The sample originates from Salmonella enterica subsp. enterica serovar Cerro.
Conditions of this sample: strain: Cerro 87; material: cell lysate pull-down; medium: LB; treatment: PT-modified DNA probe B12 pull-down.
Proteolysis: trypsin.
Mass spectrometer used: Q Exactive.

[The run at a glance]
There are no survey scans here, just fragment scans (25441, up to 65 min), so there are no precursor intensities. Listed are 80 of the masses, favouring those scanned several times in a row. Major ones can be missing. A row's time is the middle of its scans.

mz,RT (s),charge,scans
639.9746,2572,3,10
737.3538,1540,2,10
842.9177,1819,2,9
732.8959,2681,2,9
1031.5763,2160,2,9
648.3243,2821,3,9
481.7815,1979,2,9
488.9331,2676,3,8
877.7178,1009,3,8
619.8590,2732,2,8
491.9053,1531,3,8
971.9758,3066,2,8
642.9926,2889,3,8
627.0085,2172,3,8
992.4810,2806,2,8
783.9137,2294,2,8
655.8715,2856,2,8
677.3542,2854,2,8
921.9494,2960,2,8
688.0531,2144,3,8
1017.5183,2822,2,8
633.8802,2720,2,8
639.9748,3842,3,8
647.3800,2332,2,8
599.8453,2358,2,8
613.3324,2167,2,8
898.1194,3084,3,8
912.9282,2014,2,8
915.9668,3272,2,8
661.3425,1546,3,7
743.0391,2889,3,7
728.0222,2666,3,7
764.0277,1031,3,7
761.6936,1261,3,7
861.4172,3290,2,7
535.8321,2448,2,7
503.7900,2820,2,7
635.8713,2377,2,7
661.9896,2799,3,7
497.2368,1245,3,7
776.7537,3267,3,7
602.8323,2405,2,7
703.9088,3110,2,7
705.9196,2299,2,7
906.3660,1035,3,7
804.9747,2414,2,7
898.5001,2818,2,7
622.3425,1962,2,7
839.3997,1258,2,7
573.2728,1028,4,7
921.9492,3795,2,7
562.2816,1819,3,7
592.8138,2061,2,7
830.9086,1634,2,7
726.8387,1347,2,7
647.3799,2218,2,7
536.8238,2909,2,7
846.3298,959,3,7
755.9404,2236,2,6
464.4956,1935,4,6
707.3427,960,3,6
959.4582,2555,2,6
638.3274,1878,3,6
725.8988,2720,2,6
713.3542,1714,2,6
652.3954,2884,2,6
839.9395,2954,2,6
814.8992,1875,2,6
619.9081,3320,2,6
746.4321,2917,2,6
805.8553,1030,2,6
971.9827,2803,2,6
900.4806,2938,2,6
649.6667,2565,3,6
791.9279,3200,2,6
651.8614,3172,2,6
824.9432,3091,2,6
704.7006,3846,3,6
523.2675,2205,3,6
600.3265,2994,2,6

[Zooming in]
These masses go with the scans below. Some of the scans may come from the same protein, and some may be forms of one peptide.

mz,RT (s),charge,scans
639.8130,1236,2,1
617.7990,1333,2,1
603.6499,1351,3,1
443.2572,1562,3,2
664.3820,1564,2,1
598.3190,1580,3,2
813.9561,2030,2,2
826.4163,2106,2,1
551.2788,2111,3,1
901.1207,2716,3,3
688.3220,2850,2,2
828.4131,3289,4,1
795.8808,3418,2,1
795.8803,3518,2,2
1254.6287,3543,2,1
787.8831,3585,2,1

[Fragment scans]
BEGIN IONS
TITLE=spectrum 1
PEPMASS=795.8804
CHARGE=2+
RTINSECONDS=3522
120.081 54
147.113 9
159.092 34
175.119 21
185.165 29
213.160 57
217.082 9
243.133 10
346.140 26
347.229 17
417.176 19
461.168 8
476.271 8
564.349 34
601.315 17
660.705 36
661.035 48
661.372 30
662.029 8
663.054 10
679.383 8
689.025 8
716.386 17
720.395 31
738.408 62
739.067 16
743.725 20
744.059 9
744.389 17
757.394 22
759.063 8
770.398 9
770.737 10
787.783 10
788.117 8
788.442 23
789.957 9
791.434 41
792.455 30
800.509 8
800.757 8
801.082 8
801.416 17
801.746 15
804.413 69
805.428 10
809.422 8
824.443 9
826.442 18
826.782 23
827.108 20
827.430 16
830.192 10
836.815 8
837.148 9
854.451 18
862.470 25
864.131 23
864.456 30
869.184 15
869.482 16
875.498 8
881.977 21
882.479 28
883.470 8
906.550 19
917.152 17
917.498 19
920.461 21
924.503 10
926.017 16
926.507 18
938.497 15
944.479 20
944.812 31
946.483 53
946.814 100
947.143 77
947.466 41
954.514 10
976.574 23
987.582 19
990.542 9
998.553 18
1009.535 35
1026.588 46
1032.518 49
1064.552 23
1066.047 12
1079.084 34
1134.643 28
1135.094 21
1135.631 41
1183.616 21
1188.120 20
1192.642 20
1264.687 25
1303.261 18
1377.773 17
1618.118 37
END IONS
Top candidate: ESFAM(+15.99)FAAMLESLK, probability 90%
Ion assignments: 120.08 [F immonium], 147.11 [y1], 217.08 [b2], 346.14 [b3-H2O], 347.23 [y3], 417.18 [b4-H2O], 476.27 [y4], 720.40 [y6], 791.43 [y7], 862.47 [y8], 1009.54 [y9]

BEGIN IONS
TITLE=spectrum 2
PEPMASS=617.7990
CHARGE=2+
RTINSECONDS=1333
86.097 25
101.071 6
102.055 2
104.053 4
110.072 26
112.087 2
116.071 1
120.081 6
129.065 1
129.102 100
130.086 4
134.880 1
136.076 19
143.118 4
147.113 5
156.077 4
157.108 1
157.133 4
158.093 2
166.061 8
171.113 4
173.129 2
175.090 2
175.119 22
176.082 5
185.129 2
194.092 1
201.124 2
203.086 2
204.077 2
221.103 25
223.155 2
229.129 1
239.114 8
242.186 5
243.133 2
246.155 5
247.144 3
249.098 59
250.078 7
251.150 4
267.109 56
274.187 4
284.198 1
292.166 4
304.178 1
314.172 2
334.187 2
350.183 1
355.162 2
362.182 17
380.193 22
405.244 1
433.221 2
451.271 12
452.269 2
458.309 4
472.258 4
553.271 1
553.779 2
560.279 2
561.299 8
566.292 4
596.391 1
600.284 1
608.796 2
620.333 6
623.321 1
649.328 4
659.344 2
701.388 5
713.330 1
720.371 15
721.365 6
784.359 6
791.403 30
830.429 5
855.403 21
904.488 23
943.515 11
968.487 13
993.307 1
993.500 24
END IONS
Top candidate: EHLAAM(+15.99)DYLR, probability 99%
Ion assignments: 86.10 [L/I immonium], 102.06 [a1], 104.05 [M immonium], 110.07 [H immonium], 112.09 [R-NH3 immonium], 136.08 [Y immonium], 157.11 [y1-H2O], 157.13 [internal-LA-CO], 158.09 [y1-NH3], 175.12 [y1], 185.13 [internal-LA], 223.16 [internal-HL-CO], 239.11 [a2], 249.10 [b2-H2O], 251.15 [internal-HL], 267.11 [b2], 362.18 [b3-H2O], 380.19 [b3], 433.22 [b4-H2O], 451.27 [y3], 553.27 [y9(2+)], 566.29 [y4], 608.80 [precursor-H2O(2+)], 649.33 [y5-CH4SO], 713.33 [y5], 720.37 [y6-CH4SO], 784.36 [y6], 791.40 [y7-CH4SO], 855.40 [y7], 904.49 [y8-CH4SO], 968.49 [y8]

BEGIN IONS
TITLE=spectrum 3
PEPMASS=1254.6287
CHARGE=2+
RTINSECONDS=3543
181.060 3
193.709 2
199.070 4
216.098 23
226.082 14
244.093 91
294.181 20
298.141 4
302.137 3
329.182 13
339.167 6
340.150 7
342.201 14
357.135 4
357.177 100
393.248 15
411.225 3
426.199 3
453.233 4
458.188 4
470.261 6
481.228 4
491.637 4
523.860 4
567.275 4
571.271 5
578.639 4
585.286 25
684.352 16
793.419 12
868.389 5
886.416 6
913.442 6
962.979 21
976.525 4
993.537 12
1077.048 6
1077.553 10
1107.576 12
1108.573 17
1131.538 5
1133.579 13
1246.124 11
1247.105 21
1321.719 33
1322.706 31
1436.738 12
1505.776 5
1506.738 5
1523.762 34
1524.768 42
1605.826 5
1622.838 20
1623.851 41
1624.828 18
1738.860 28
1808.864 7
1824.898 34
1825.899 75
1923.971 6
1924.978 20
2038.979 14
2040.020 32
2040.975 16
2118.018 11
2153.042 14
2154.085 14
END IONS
Top candidate: NELLDVSDVSDTINSIREDVFK, probability 99%
Ion assignments: 216.10 [a2], 226.08 [b2-H2O], 244.09 [b2], 294.18 [y2], 302.14 [internal-DVS], 329.18 [a3], 339.17 [b3-H2O], 340.15 [b3-NH3], 342.20 [internal-LLD], 357.18 [b3], 393.25 [y3], 453.23 [b4-NH3], 470.26 [b4], 567.28 [b5-H2O], 585.29 [b5], 684.35 [b6], 793.42 [y6], 886.42 [b8], 993.54 [y8], 1107.58 [y9], 1246.12 [precursor-NH3(2+)], 1321.72 [y11], 1436.74 [y12], 1506.74 [y13-NH3], 1523.76 [y13], 1524.77 [y13+i], 1605.83 [y14-NH3], 1622.84 [y14], 1824.90 [y16], 1923.97 [y17], 2038.98 [y18]

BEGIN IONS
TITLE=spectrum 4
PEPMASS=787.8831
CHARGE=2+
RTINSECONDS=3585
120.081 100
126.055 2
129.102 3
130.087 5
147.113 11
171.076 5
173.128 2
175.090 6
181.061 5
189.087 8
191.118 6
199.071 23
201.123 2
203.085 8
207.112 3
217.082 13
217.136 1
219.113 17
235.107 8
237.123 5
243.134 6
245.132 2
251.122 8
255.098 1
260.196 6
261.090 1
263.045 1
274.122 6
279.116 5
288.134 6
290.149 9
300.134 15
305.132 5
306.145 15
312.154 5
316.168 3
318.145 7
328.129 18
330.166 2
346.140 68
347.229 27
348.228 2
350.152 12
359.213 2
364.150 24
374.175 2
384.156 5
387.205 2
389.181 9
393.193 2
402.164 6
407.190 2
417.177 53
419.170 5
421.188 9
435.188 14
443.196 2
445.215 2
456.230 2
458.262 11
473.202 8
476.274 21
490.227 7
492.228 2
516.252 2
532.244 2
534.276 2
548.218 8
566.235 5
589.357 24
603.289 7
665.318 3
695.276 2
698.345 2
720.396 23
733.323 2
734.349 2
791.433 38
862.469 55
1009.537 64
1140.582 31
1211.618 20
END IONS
Relative to scan 1, this peptide measures about 15.99 Da lighter. Shared peaks include that scan's b2, y1, y3, y4, y6, y7, y8 and y9.
Top candidate: ESFAMFAAMLESLK, probability 99%
Ion assignments: 120.08 [F immonium], 129.10 [y1-H2O], 130.09 [y1-NH3], 147.11 [y1], 173.13 [internal-SL-CO], 175.09 [internal-AM-CO], 189.09 [a2], 191.12 [internal-FA-CO], 199.07 [b2-H2O], 201.12 [internal-SL], 203.09 [internal-AM], 207.11 [internal-SF-CO], 217.08 [b2], 217.14 [internal-ML-CO], 219.11 [internal-FA], 235.11 [internal-SF], 243.13 [internal-LE], 245.13 [internal-ML], 251.12 [internal-MF-CO], 260.20 [y2], 274.12 [internal-AAM], 279.12 [internal-MF], 288.13 [internal-SFA-H2O], 290.15 [internal-FAA], 306.15 [internal-SFA], 312.15 [internal-LES-H2O], 316.17 [internal-AML], 330.17 [internal-LES], 346.14 [b3-H2O], 347.23 [y3], 350.15 [internal-FAM], 364.15 [b3], 374.18 [internal-MLE], 387.21 [internal-AAML], 407.19 [a4], 417.18 [b4-H2O], 421.19 [internal-AMFA], 435.19 [b4], 445.22 [internal-AMLE], 458.26 [y4-H2O], 476.27 [y4], 548.22 [b5-H2O], 589.36 [y5], 720.40 [y6], 791.43 [y7], 862.47 [y8], 1009.54 [y9], 1140.58 [y10], 1211.62 [y11]

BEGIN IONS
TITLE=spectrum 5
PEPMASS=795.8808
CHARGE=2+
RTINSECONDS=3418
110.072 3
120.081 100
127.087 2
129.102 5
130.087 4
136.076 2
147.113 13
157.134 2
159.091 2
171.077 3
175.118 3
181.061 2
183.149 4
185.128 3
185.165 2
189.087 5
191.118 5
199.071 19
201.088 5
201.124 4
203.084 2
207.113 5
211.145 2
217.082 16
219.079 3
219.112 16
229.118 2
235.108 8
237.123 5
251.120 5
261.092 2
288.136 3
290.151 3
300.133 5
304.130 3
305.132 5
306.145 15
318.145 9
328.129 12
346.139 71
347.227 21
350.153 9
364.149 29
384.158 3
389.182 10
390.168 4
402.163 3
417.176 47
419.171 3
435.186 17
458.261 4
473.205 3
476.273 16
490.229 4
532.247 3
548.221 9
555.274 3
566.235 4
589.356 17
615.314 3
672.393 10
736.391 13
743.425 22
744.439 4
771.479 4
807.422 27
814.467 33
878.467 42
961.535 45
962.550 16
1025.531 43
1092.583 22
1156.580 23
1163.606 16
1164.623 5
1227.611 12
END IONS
Same precursor as scan 1, but 2 min earlier. A modification may sit on another residue here, which would move the fragments between the two sites. The peaks in common include that scan's b2, y1, y3 and y4.
Top candidate: ESFAMFAAM(+15.99)LESLK, probability 99%
Ion assignments: 120.08 [F immonium], 129.10 [y1-H2O], 130.09 [y1-NH3], 147.11 [y1], 189.09 [a2], 191.12 [internal-FA-CO], 199.07 [b2-H2O], 201.12 [internal-SL], 203.08 [internal-AM], 207.11 [internal-SF-CO], 217.08 [b2], 219.08 [internal-AM(+15.99)], 219.11 [internal-FA], 235.11 [internal-SF], 288.14 [internal-SFA-H2O], 290.15 [internal-FAA], 306.15 [internal-SFA], 346.14 [b3-H2O], 347.23 [y3], 350.15 [internal-FAM], 364.15 [b3], 390.17 [internal-M(+15.99)LE], 417.18 [b4-H2O], 435.19 [b4], 458.26 [y4-H2O], 476.27 [y4], 548.22 [b5-H2O], 566.24 [b5], 589.36 [y5], 672.39 [y6-CH4SO], 736.39 [y6], 743.43 [y7-CH4SO], 807.42 [y7], 814.47 [y8-CH4SO], 878.47 [y8], 961.54 [y9-CH4SO], 1025.53 [y9], 1092.58 [y10-CH4SO], 1156.58 [y10], 1163.61 [y11-CH4SO], 1227.61 [y11]

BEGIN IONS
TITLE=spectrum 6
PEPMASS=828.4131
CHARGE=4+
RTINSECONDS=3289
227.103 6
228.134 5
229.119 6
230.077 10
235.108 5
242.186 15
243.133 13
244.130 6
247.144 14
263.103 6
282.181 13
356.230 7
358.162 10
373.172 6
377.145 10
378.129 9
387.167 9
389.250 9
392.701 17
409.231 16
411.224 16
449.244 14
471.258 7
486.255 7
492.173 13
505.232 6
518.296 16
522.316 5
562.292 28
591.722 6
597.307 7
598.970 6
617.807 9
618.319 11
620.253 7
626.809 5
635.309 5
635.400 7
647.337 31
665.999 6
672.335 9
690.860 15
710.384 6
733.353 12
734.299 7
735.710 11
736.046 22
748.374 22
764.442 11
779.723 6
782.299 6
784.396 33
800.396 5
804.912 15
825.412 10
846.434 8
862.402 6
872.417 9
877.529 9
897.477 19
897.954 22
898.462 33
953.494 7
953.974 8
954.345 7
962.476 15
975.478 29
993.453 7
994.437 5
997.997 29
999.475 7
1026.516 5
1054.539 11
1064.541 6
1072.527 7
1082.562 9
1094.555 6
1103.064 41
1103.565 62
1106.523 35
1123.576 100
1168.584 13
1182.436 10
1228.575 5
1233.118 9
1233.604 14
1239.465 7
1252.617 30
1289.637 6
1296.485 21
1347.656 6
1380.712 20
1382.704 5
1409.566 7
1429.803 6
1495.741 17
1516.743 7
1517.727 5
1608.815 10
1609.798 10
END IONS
Top candidate: LKNDFDLEMPIAEWLDKEPELHEETLR, probability 99%
Ion assignments: 227.10 [internal-EP], 229.12 [internal-DL], 230.08 [internal-ND], 235.11 [internal-DF-CO], 242.19 [b2], 243.13 [internal-LE], 244.13 [internal-DK], 263.10 [internal-DF], 282.18 [internal-PIA], 356.23 [b3], 358.16 [internal-DLE], 373.17 [internal-DKE], 377.15 [internal-NDF], 378.13 [internal-DFD], 387.17 [internal-AEW], 389.25 [y3], 392.70 [y6(2+)], 411.22 [internal-PIAE], 449.24 [y7(2+)], 471.26 [b4], 486.26 [internal-LDKE], 492.17 [internal-NDFD], 505.23 [internal-FDLE], 518.30 [y4], 562.29 [y9(2+)], 597.31 [internal-PIAEW], 598.97 [y14(3+)], 617.81 [y10-H2O(2+)], 618.32 [b5], 626.81 [y10(2+)], 647.34 [y5], 690.86 [y11(2+)], 710.38 [internal-PIAEWL], 733.35 [b6], 735.71 [y18(3+)], 736.05 [y18(3+)+i], 748.37 [y12(2+)], 784.40 [y6], 804.91 [y13(2+)], 846.43 [b7], 897.48 [y7], 897.95 [y14(2+)], 898.46 [y14(2+)+i], 953.97 [y15-NH3(2+)], 962.48 [y15(2+)], 975.48 [b8], 998.00 [y16(2+)], 1026.52 [y8], 1054.54 [y17(2+)], 1103.06 [y18(2+)], 1103.57 [y18(2+)+i], 1106.52 [b9], 1123.58 [y9], 1168.58 [y19(2+)], 1233.12 [y20(2+)], 1252.62 [y10], 1289.64 [y21(2+)], 1380.71 [y11], 1495.74 [y12], 1516.74 [b13], 1608.82 [y13]

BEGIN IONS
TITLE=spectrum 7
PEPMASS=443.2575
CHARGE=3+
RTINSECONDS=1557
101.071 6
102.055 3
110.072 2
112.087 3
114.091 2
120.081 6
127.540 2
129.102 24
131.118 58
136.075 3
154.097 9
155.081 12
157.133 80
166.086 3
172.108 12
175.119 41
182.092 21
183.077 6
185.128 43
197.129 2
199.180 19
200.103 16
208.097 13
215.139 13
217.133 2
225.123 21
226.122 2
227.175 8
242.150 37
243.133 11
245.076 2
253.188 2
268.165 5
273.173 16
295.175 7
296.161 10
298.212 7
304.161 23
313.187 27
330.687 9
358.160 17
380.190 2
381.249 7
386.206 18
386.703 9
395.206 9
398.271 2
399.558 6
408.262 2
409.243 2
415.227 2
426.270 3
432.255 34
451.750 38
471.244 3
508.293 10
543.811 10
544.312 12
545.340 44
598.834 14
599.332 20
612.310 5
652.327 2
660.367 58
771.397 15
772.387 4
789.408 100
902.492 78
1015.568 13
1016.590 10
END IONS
Top candidate: IQAIIEDIKER, probability 99%
Ion assignments: 101.07 [Q immonium], 102.06 [E immonium], 112.09 [R-NH3 immonium], 157.13 [internal-AI-CO], 172.11 [internal-QA-CO], 175.12 [y1], 185.13 [internal-AI], 199.18 [internal-II-CO], 200.10 [internal-QA], 215.14 [internal-IE-CO], 225.12 [b2-NH3], 227.18 [internal-II], 242.15 [b2], 243.13 [internal-IE], 245.08 [internal-ED], 273.17 [y4(2+)], 295.18 [b3-H2O], 296.16 [b3-NH3], 298.21 [internal-AII], 304.16 [y2], 313.19 [b3], 330.69 [y5(2+)], 358.16 [internal-IED], 386.21 [y6-H2O(2+)], 395.21 [y6(2+)], 408.26 [b4-H2O], 409.24 [b4-NH3], 415.23 [y3-NH3], 426.27 [b4], 432.26 [y3], 451.75 [y7(2+)], 471.24 [internal-IIED], 508.29 [y8(2+)], 543.81 [y9(2+)], 544.31 [y9(2+)+i], 545.34 [y4], 598.83 [y10-H2O(2+)], 599.33 [y10-NH3(2+)], 660.37 [y5], 771.40 [y6-H2O], 772.39 [y6-NH3], 789.41 [y6], 902.49 [y7], 1015.57 [y8]

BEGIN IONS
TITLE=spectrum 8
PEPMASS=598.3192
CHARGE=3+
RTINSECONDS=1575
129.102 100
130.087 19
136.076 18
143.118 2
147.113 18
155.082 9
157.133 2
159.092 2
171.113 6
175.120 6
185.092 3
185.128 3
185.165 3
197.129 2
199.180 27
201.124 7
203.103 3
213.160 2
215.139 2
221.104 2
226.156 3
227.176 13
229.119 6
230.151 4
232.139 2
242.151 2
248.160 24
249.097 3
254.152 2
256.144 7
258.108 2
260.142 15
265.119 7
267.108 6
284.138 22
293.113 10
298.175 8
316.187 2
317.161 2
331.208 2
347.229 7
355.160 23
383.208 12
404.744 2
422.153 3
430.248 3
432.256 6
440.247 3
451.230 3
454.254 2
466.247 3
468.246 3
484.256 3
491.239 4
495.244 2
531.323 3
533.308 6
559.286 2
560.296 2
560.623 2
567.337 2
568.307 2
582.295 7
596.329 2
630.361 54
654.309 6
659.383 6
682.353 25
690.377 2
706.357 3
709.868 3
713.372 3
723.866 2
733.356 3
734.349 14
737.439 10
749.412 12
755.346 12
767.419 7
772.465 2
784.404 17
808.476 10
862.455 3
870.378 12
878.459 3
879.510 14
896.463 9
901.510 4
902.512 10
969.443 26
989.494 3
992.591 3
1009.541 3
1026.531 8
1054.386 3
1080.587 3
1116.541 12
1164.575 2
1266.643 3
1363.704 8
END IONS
Top candidate: LGMKPGEAIEHPWVTK, probability 99%
Ion assignments: 129.10 [y1-H2O], 130.09 [y1-NH3], 143.12 [a2], 147.11 [y1], 159.09 [W immonium], 171.11 [b2], 230.15 [y2-H2O], 248.16 [y2], 258.11 [internal-GEA], 317.16 [internal-GMK], 347.23 [y3], 355.16 [internal-PGEA], 383.21 [internal-PWV], 430.25 [b4], 451.23 [internal-AIEH], 468.25 [internal-PGEAI], 484.26 [internal-PWVT], 533.31 [y4], 560.62 [y15(3+)], 582.30 [b11(2+)], 630.36 [y5], 682.35 [y12(2+)], 713.37 [b7], 723.87 [b13(2+)], 749.41 [y6-H2O], 767.42 [y6], 784.40 [b8], 878.46 [y7-H2O], 896.46 [y7], 1009.54 [y8], 1026.53 [b10], 1080.59 [y9], 1266.64 [y11], 1363.70 [y12]
Further peaks fit a co-eluting peptide: IIVDTYGGMAR, 2+, precursor 598.31. Ions: 175.12 [y1], 227.18 [b2], 491.24 [y5], 755.35 [y7], 870.38 [y8], 969.44 [y9]

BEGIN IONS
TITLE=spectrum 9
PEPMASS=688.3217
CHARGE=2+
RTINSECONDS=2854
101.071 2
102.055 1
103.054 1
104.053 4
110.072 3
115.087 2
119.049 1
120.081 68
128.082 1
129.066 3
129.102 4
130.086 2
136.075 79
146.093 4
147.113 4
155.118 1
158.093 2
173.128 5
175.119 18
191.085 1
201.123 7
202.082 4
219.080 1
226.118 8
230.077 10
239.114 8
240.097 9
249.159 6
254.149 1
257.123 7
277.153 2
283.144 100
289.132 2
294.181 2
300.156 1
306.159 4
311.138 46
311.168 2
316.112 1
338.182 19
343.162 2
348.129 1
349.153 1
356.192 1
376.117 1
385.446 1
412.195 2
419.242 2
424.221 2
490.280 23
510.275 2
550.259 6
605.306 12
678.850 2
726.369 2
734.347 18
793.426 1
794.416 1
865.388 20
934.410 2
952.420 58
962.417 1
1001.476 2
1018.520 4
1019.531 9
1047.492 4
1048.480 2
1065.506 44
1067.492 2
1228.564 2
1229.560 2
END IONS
Top candidate: FYLSMEDALMR, probability 99%
Ion assignments: 102.06 [E immonium], 104.05 [M immonium], 120.08 [F immonium], 136.08 [Y immonium], 158.09 [y1-NH3], 173.13 [internal-LS-CO], 175.12 [y1], 191.09 [internal-SM-CO], 201.12 [internal-LS], 219.08 [internal-SM], 249.16 [internal-YL-CO], 277.15 [internal-YL], 283.14 [a2], 289.13 [y2-NH3], 300.16 [internal-DAL], 306.16 [y2], 311.14 [b2], 316.11 [internal-EDA], 376.12 [internal-MED], 419.24 [y3], 424.22 [b3], 490.28 [y4], 605.31 [y5], 734.35 [y6], 865.39 [y7], 934.41 [y8-H2O], 952.42 [y8], 1047.49 [y9-H2O], 1048.48 [y9-NH3], 1065.51 [y9], 1228.56 [y10], 1229.56 [y10+i]

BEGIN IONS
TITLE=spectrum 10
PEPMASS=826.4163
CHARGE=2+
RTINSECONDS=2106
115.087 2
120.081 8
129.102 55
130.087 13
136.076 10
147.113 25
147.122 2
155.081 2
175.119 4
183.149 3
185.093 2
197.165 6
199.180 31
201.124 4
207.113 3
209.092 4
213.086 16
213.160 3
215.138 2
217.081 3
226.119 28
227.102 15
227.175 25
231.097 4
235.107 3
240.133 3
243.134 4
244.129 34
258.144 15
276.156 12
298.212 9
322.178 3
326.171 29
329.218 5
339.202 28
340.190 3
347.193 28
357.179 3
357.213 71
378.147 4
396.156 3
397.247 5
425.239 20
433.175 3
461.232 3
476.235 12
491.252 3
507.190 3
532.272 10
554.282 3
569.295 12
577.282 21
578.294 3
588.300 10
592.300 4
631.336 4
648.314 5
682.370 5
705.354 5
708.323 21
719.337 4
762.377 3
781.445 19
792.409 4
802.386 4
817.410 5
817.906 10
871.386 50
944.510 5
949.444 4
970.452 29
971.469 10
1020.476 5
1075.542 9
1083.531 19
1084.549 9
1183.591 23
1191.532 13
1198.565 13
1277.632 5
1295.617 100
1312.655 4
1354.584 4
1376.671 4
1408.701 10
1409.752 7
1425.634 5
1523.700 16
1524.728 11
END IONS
Top candidate: KDLPDLVYMTEAEK, probability 99%
Ion assignments: 129.10 [y1-H2O], 130.09 [y1-NH3], 136.08 [Y immonium], 147.11 [y1], 185.09 [internal-PD-CO], 213.09 [internal-PD], 213.16 [internal-LV], 226.12 [b2-H2O], 227.10 [b2-NH3], 231.10 [internal-TE], 244.13 [b2], 258.14 [y2-H2O], 276.16 [y2], 326.17 [internal-DLP], 329.22 [a3], 339.20 [b3-H2O], 340.19 [b3-NH3], 347.19 [y3], 357.21 [b3], 378.15 [internal-YMT-H2O], 396.16 [internal-YMT], 425.24 [internal-PDLV], 433.18 [internal-MTEA], 476.24 [y4], 491.25 [internal-DLVY], 569.30 [b5], 577.28 [y5], 588.30 [internal-PDLVY], 648.31 [y11(2+)], 682.37 [b6], 708.32 [y6], 719.34 [internal-PDLVYM], 762.38 [y13(2+)], 781.45 [b7], 817.41 [precursor-H2O(2+)], 817.91 [precursor-NH3(2+)], 871.39 [y7], 944.51 [b8], 970.45 [y8], 1075.54 [b9], 1083.53 [y9], 1198.57 [y10], 1295.62 [y11], 1376.67 [b12], 1408.70 [y12]

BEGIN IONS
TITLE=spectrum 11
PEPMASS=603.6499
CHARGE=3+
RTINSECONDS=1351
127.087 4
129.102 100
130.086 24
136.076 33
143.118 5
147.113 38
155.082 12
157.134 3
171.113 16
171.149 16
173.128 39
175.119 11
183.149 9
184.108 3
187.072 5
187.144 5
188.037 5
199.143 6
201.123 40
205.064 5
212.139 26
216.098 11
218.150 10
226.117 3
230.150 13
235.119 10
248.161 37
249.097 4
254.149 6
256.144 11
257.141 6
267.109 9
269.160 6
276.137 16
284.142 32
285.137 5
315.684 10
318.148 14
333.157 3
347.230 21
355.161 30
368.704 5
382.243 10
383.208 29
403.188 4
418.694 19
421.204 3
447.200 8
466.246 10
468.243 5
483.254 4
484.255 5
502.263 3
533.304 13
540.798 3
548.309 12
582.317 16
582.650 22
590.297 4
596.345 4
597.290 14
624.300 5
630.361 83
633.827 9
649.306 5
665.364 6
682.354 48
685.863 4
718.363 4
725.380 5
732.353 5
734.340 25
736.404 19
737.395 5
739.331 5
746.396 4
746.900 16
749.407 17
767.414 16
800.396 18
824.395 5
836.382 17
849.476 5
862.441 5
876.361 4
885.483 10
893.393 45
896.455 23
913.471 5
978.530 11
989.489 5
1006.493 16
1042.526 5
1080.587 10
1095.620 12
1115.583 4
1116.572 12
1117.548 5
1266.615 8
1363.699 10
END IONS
Against scan 8, the neutral mass is about 15.99 Da heavier. The peaks in common include that scan's y3, y4, y5, y6, y7, y9, y12 and y12(2+). Moved by the same mass, divided by the ion's charge: that scan's b8 to 800.40, b10 to 1042.53, b11(2+) to 590.30.
Top candidate: LGM(+15.99)KPGEAIEHPWVTK, probability 99%
Ion assignments: 129.10 [y1-H2O], 130.09 [y1-NH3], 143.12 [a2], 147.11 [y1], 171.11 [b2], 230.15 [y2-H2O], 248.16 [y2], 254.15 [b3-CH4SO], 315.68 [y5(2+)], 318.15 [b3], 333.16 [internal-GM(+15.99)K], 347.23 [y3], 355.16 [internal-PGEA], 382.24 [b4-CH4SO], 383.21 [internal-PWV], 468.24 [internal-PGEAI], 484.26 [internal-PWVT], 533.30 [y4], 540.80 [y9(2+)], 582.32 [precursor-CH4SO(3+)], 582.65 [precursor-CH4SO(3+)+i], 590.30 [b11(2+)], 597.29 [internal-PGEAIE], 630.36 [y5], 633.83 [y11(2+)], 665.36 [b7-CH4SO], 682.35 [y12(2+)], 737.40 [y13-H2O(2+)], 746.40 [y13(2+)], 749.41 [y6-H2O], 767.41 [y6], 800.40 [b8], 885.48 [a9], 896.46 [y7], 913.47 [b9], 978.53 [b10-CH4SO], 1042.53 [b10], 1080.59 [y9], 1115.58 [b11-CH4SO], 1363.70 [y12]

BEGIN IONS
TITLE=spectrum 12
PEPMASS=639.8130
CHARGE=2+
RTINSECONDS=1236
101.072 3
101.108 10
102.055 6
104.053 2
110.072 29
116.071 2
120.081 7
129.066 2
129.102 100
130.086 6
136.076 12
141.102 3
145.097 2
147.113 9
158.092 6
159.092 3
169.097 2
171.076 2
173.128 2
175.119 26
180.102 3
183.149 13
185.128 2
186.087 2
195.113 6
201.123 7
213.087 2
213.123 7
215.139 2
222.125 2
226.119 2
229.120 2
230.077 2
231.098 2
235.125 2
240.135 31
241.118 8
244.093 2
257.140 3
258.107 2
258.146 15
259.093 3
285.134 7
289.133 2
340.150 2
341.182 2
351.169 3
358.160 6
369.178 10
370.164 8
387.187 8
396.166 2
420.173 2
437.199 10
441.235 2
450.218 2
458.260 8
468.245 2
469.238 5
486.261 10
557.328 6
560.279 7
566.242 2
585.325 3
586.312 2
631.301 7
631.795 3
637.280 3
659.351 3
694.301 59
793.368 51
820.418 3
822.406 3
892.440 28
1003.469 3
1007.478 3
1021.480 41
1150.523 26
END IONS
Top candidate: KEEVVGAEMMR, probability 99%
Ion assignments: 101.07 [internal-GA-CO], 101.11 [a1], 102.06 [E immonium], 104.05 [M immonium], 129.07 [internal-GA], 158.09 [y1-NH3], 175.12 [y1], 201.12 [internal-EV-CO], 229.12 [internal-EV], 231.10 [internal-EE-CO], 240.14 [b2-H2O], 241.12 [b2-NH3], 258.11 [internal-GAE], 258.15 [b2], 259.09 [internal-EE], 289.13 [y2-NH3], 340.15 [internal-EEV-H2O], 358.16 [internal-EEV], 369.18 [b3-H2O], 370.16 [b3-NH3], 387.19 [b3], 420.17 [y3-NH3], 437.20 [y3], 458.26 [a4], 468.25 [b4-H2O], 486.26 [b4], 557.33 [a5], 566.24 [y4], 585.33 [b5], 631.30 [precursor-NH3(2+)], 637.28 [y5], 694.30 [y6], 793.37 [y7], 892.44 [y8], 1003.47 [y9-H2O], 1021.48 [y9], 1150.52 [y10]

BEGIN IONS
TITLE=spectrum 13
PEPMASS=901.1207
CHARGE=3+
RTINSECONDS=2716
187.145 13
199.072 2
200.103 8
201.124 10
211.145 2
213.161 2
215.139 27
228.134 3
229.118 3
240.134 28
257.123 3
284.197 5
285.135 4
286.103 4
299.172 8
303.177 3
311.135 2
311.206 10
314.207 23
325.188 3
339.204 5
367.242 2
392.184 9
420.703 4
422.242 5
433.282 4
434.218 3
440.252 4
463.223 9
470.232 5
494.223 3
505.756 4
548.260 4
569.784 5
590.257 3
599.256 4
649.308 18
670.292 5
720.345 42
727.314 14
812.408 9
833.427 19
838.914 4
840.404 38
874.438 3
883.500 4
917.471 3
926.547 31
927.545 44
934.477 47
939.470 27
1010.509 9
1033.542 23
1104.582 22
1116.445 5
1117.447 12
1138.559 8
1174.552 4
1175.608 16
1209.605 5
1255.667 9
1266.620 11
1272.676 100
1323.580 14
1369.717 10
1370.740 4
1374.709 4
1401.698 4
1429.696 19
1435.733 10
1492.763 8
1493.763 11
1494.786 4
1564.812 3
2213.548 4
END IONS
Top candidate: FHANEAGIVAQAGYPAAVTIATNMAGR, probability 99%
Ion assignments: 187.15 [internal-TI-CO], 200.10 [internal-AQ], 201.12 [internal-VT], 213.16 [internal-IV], 215.14 [internal-TI], 240.13 [internal-PAA], 257.12 [internal-QAG], 284.20 [internal-IVA], 285.14 [b2], 299.17 [internal-VAQ], 303.18 [y3], 314.21 [internal-VTI], 339.20 [internal-PAAV], 420.70 [b8(2+)], 434.22 [y4], 440.25 [internal-PAAVT], 470.23 [b9(2+)], 505.76 [b10(2+)], 548.26 [y5], 569.78 [b11(2+)], 599.26 [b5], 649.31 [y6], 670.29 [b6], 720.35 [y7], 727.31 [b7], 812.41 [a8], 833.43 [y8], 840.40 [b8], 934.48 [y9], 939.47 [b9], 1010.51 [b10], 1033.54 [y10], 1104.58 [y11], 1138.56 [b11], 1175.61 [y12], 1209.61 [b12], 1266.62 [b13], 1272.68 [y13], 1401.70 [a14], 1429.70 [b14], 1435.73 [y14], 1492.76 [y15], 1493.76 [y15+i]

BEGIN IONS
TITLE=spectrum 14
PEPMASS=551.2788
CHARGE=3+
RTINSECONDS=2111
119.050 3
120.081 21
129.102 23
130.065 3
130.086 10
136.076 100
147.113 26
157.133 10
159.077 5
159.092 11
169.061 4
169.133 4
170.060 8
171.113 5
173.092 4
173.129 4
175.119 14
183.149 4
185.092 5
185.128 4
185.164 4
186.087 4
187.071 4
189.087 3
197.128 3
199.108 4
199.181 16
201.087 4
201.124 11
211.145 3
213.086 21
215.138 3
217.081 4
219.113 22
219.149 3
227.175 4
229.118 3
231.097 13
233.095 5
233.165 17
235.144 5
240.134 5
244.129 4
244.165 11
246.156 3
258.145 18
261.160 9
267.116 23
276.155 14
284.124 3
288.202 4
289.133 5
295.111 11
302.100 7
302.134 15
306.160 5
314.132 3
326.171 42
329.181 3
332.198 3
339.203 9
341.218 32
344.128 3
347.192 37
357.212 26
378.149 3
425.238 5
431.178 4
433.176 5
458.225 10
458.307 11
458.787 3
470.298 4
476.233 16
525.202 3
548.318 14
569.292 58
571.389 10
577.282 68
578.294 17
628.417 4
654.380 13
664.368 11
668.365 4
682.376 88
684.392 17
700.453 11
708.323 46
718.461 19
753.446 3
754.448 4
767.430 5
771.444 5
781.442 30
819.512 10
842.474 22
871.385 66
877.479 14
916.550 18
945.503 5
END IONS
Same neutral mass as scan 10, at another charge and at about the same time. The peaks in common include that scan's b7, y1, y2, y3, y4, y5, y6 and y7.
Top candidate: KDLPDLVYMTEAEK, probability 99%
Ion assignments: 129.10 [y1-H2O], 130.09 [y1-NH3], 136.08 [Y immonium], 147.11 [y1], 173.09 [internal-EA-CO], 183.15 [internal-LP-CO], 185.09 [internal-PD-CO], 201.09 [internal-EA], 201.12 [internal-DL-CO], 211.15 [internal-LP], 213.09 [internal-PD], 229.12 [internal-DL], 231.10 [internal-TE], 233.10 [internal-MT], 244.13 [b2], 258.15 [y2-H2O], 267.12 [internal-YM-CO], 276.16 [y2], 284.12 [internal-TEA-H2O], 295.11 [internal-YM], 302.13 [internal-TEA], 326.17 [internal-DLP], 329.18 [y3-H2O], 339.20 [b3-H2O], 347.19 [y3], 357.21 [b3], 425.24 [internal-PDLV], 431.18 [internal-TEAE], 433.18 [internal-MTEA], 458.23 [y4-H2O], 476.23 [y4], 525.20 [internal-YMTE], 569.29 [b5], 577.28 [y5], 654.38 [a6], 664.37 [b6-H2O], 682.38 [b6], 708.32 [y6], 753.45 [a7], 781.44 [b7], 871.39 [y7]

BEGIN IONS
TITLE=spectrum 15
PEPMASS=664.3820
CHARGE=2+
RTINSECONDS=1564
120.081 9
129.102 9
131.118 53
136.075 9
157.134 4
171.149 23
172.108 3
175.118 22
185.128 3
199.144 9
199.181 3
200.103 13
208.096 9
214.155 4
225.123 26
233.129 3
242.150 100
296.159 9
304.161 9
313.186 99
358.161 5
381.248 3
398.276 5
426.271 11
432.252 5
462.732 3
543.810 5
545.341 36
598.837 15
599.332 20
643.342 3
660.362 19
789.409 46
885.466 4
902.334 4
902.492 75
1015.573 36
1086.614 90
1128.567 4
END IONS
Same neutral mass as scan 7, at another charge and at about the same time. Recurring here: that scan's y2, y3, y4, y5, y6, y7, y8 and y9(2+).
Top candidate: IQAIIEDIKER, probability 99%
Ion assignments: 157.13 [internal-AI-CO], 172.11 [internal-QA-CO], 175.12 [y1], 185.13 [internal-AI], 200.10 [internal-QA], 214.16 [a2], 225.12 [b2-NH3], 242.15 [b2], 296.16 [b3-NH3], 304.16 [y2], 313.19 [b3], 358.16 [internal-IED], 398.28 [a4], 426.27 [b4], 432.25 [y3], 543.81 [y9(2+)], 545.34 [y4], 598.84 [y10-H2O(2+)], 599.33 [y10-NH3(2+)], 643.34 [y5-NH3], 660.36 [y5], 789.41 [y6], 885.47 [y7-NH3], 902.49 [y7], 1015.57 [y8], 1086.61 [y9]

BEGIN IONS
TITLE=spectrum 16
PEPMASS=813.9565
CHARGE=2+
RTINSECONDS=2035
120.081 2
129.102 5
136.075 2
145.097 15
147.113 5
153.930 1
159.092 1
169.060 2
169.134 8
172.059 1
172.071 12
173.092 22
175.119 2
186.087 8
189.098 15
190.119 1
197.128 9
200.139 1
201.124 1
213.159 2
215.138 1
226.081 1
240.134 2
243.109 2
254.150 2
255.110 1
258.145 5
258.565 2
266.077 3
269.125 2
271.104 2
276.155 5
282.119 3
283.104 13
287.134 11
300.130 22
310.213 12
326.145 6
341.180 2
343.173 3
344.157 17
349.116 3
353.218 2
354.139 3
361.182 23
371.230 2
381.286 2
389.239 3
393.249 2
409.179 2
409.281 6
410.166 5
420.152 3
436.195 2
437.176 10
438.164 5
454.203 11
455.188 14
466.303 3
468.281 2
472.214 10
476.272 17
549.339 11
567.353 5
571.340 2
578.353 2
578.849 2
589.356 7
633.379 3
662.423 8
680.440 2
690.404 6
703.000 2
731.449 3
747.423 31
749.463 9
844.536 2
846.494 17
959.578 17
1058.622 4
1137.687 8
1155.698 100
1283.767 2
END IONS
Top candidate: TANGQPVLVGTISIEK, probability 99%
Ion assignments: 129.10 [y1-H2O], 145.10 [a2], 147.11 [y1], 169.13 [internal-PV-CO], 172.07 [internal-NG], 173.09 [b2], 186.09 [internal-AN], 197.13 [internal-PV], 201.12 [internal-IS], 213.16 [internal-VL], 215.14 [internal-TI], 243.11 [internal-ANG], 258.15 [y2-H2O], 269.13 [b3-H2O], 276.16 [y2], 287.13 [b3], 300.13 [internal-NGQ], 310.21 [internal-PVL], 326.15 [b4-H2O], 344.16 [b4], 371.23 [y3-H2O], 389.24 [y3], 409.28 [internal-PVLV], 454.20 [b5-H2O], 455.19 [b5-NH3], 466.30 [internal-PVLVG], 472.21 [b5], 476.27 [y4], 567.35 [internal-PVLVGT], 571.34 [y5-H2O], 578.35 [y11(2+)], 589.36 [y5], 633.38 [y12-H2O(2+)], 690.40 [y6], 747.42 [y7], 846.49 [y8], 959.58 [y9], 1137.69 [y11-H2O], 1155.70 [y11], 1283.77 [y12]

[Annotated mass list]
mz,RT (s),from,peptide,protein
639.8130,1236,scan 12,KEEVVGAEMMR,secA
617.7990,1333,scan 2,EHLAAM(+15.99)DYLR,secA
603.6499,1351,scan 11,LGM(+15.99)KPGEAIEHPWVTK,secA
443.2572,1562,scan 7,IQAIIEDIKER,secA
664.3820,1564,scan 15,IQAIIEDIKER,secA
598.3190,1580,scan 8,LGMKPGEAIEHPWVTK,secA
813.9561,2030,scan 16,TANGQPVLVGTISIEK,secA
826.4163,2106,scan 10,KDLPDLVYMTEAEK,secA
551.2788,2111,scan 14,KDLPDLVYMTEAEK,secA
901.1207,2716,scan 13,FHANEAGIVAQAGYPAAVTIATNMAGR,secA
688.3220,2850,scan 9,FYLSMEDALMR,secA
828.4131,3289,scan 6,LKNDFDLEMPIAEWLDKEPELHEETLR,secA
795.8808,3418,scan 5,ESFAMFAAM(+15.99)LESLK,secA
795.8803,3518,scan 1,ESFAM(+15.99)FAAMLESLK,secA
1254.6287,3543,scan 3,NELLDVSDVSDTINSIREDVFK,secA
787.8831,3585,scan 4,ESFAMFAAMLESLK,secA

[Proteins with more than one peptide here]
- Scans 1, 2, 3, 4, 5, 6, 7, 8, 9, 10, 11, 12, 13, 14, 15 and 16: 11 peptides of Protein translocase subunit SecA (secA, Q8ZRT7). These scans cover residues 421-461, 483-509, 586-596, 610-625, 664-685, 710-736, 750-760, 777-786 and 806-819 of its 901 residues.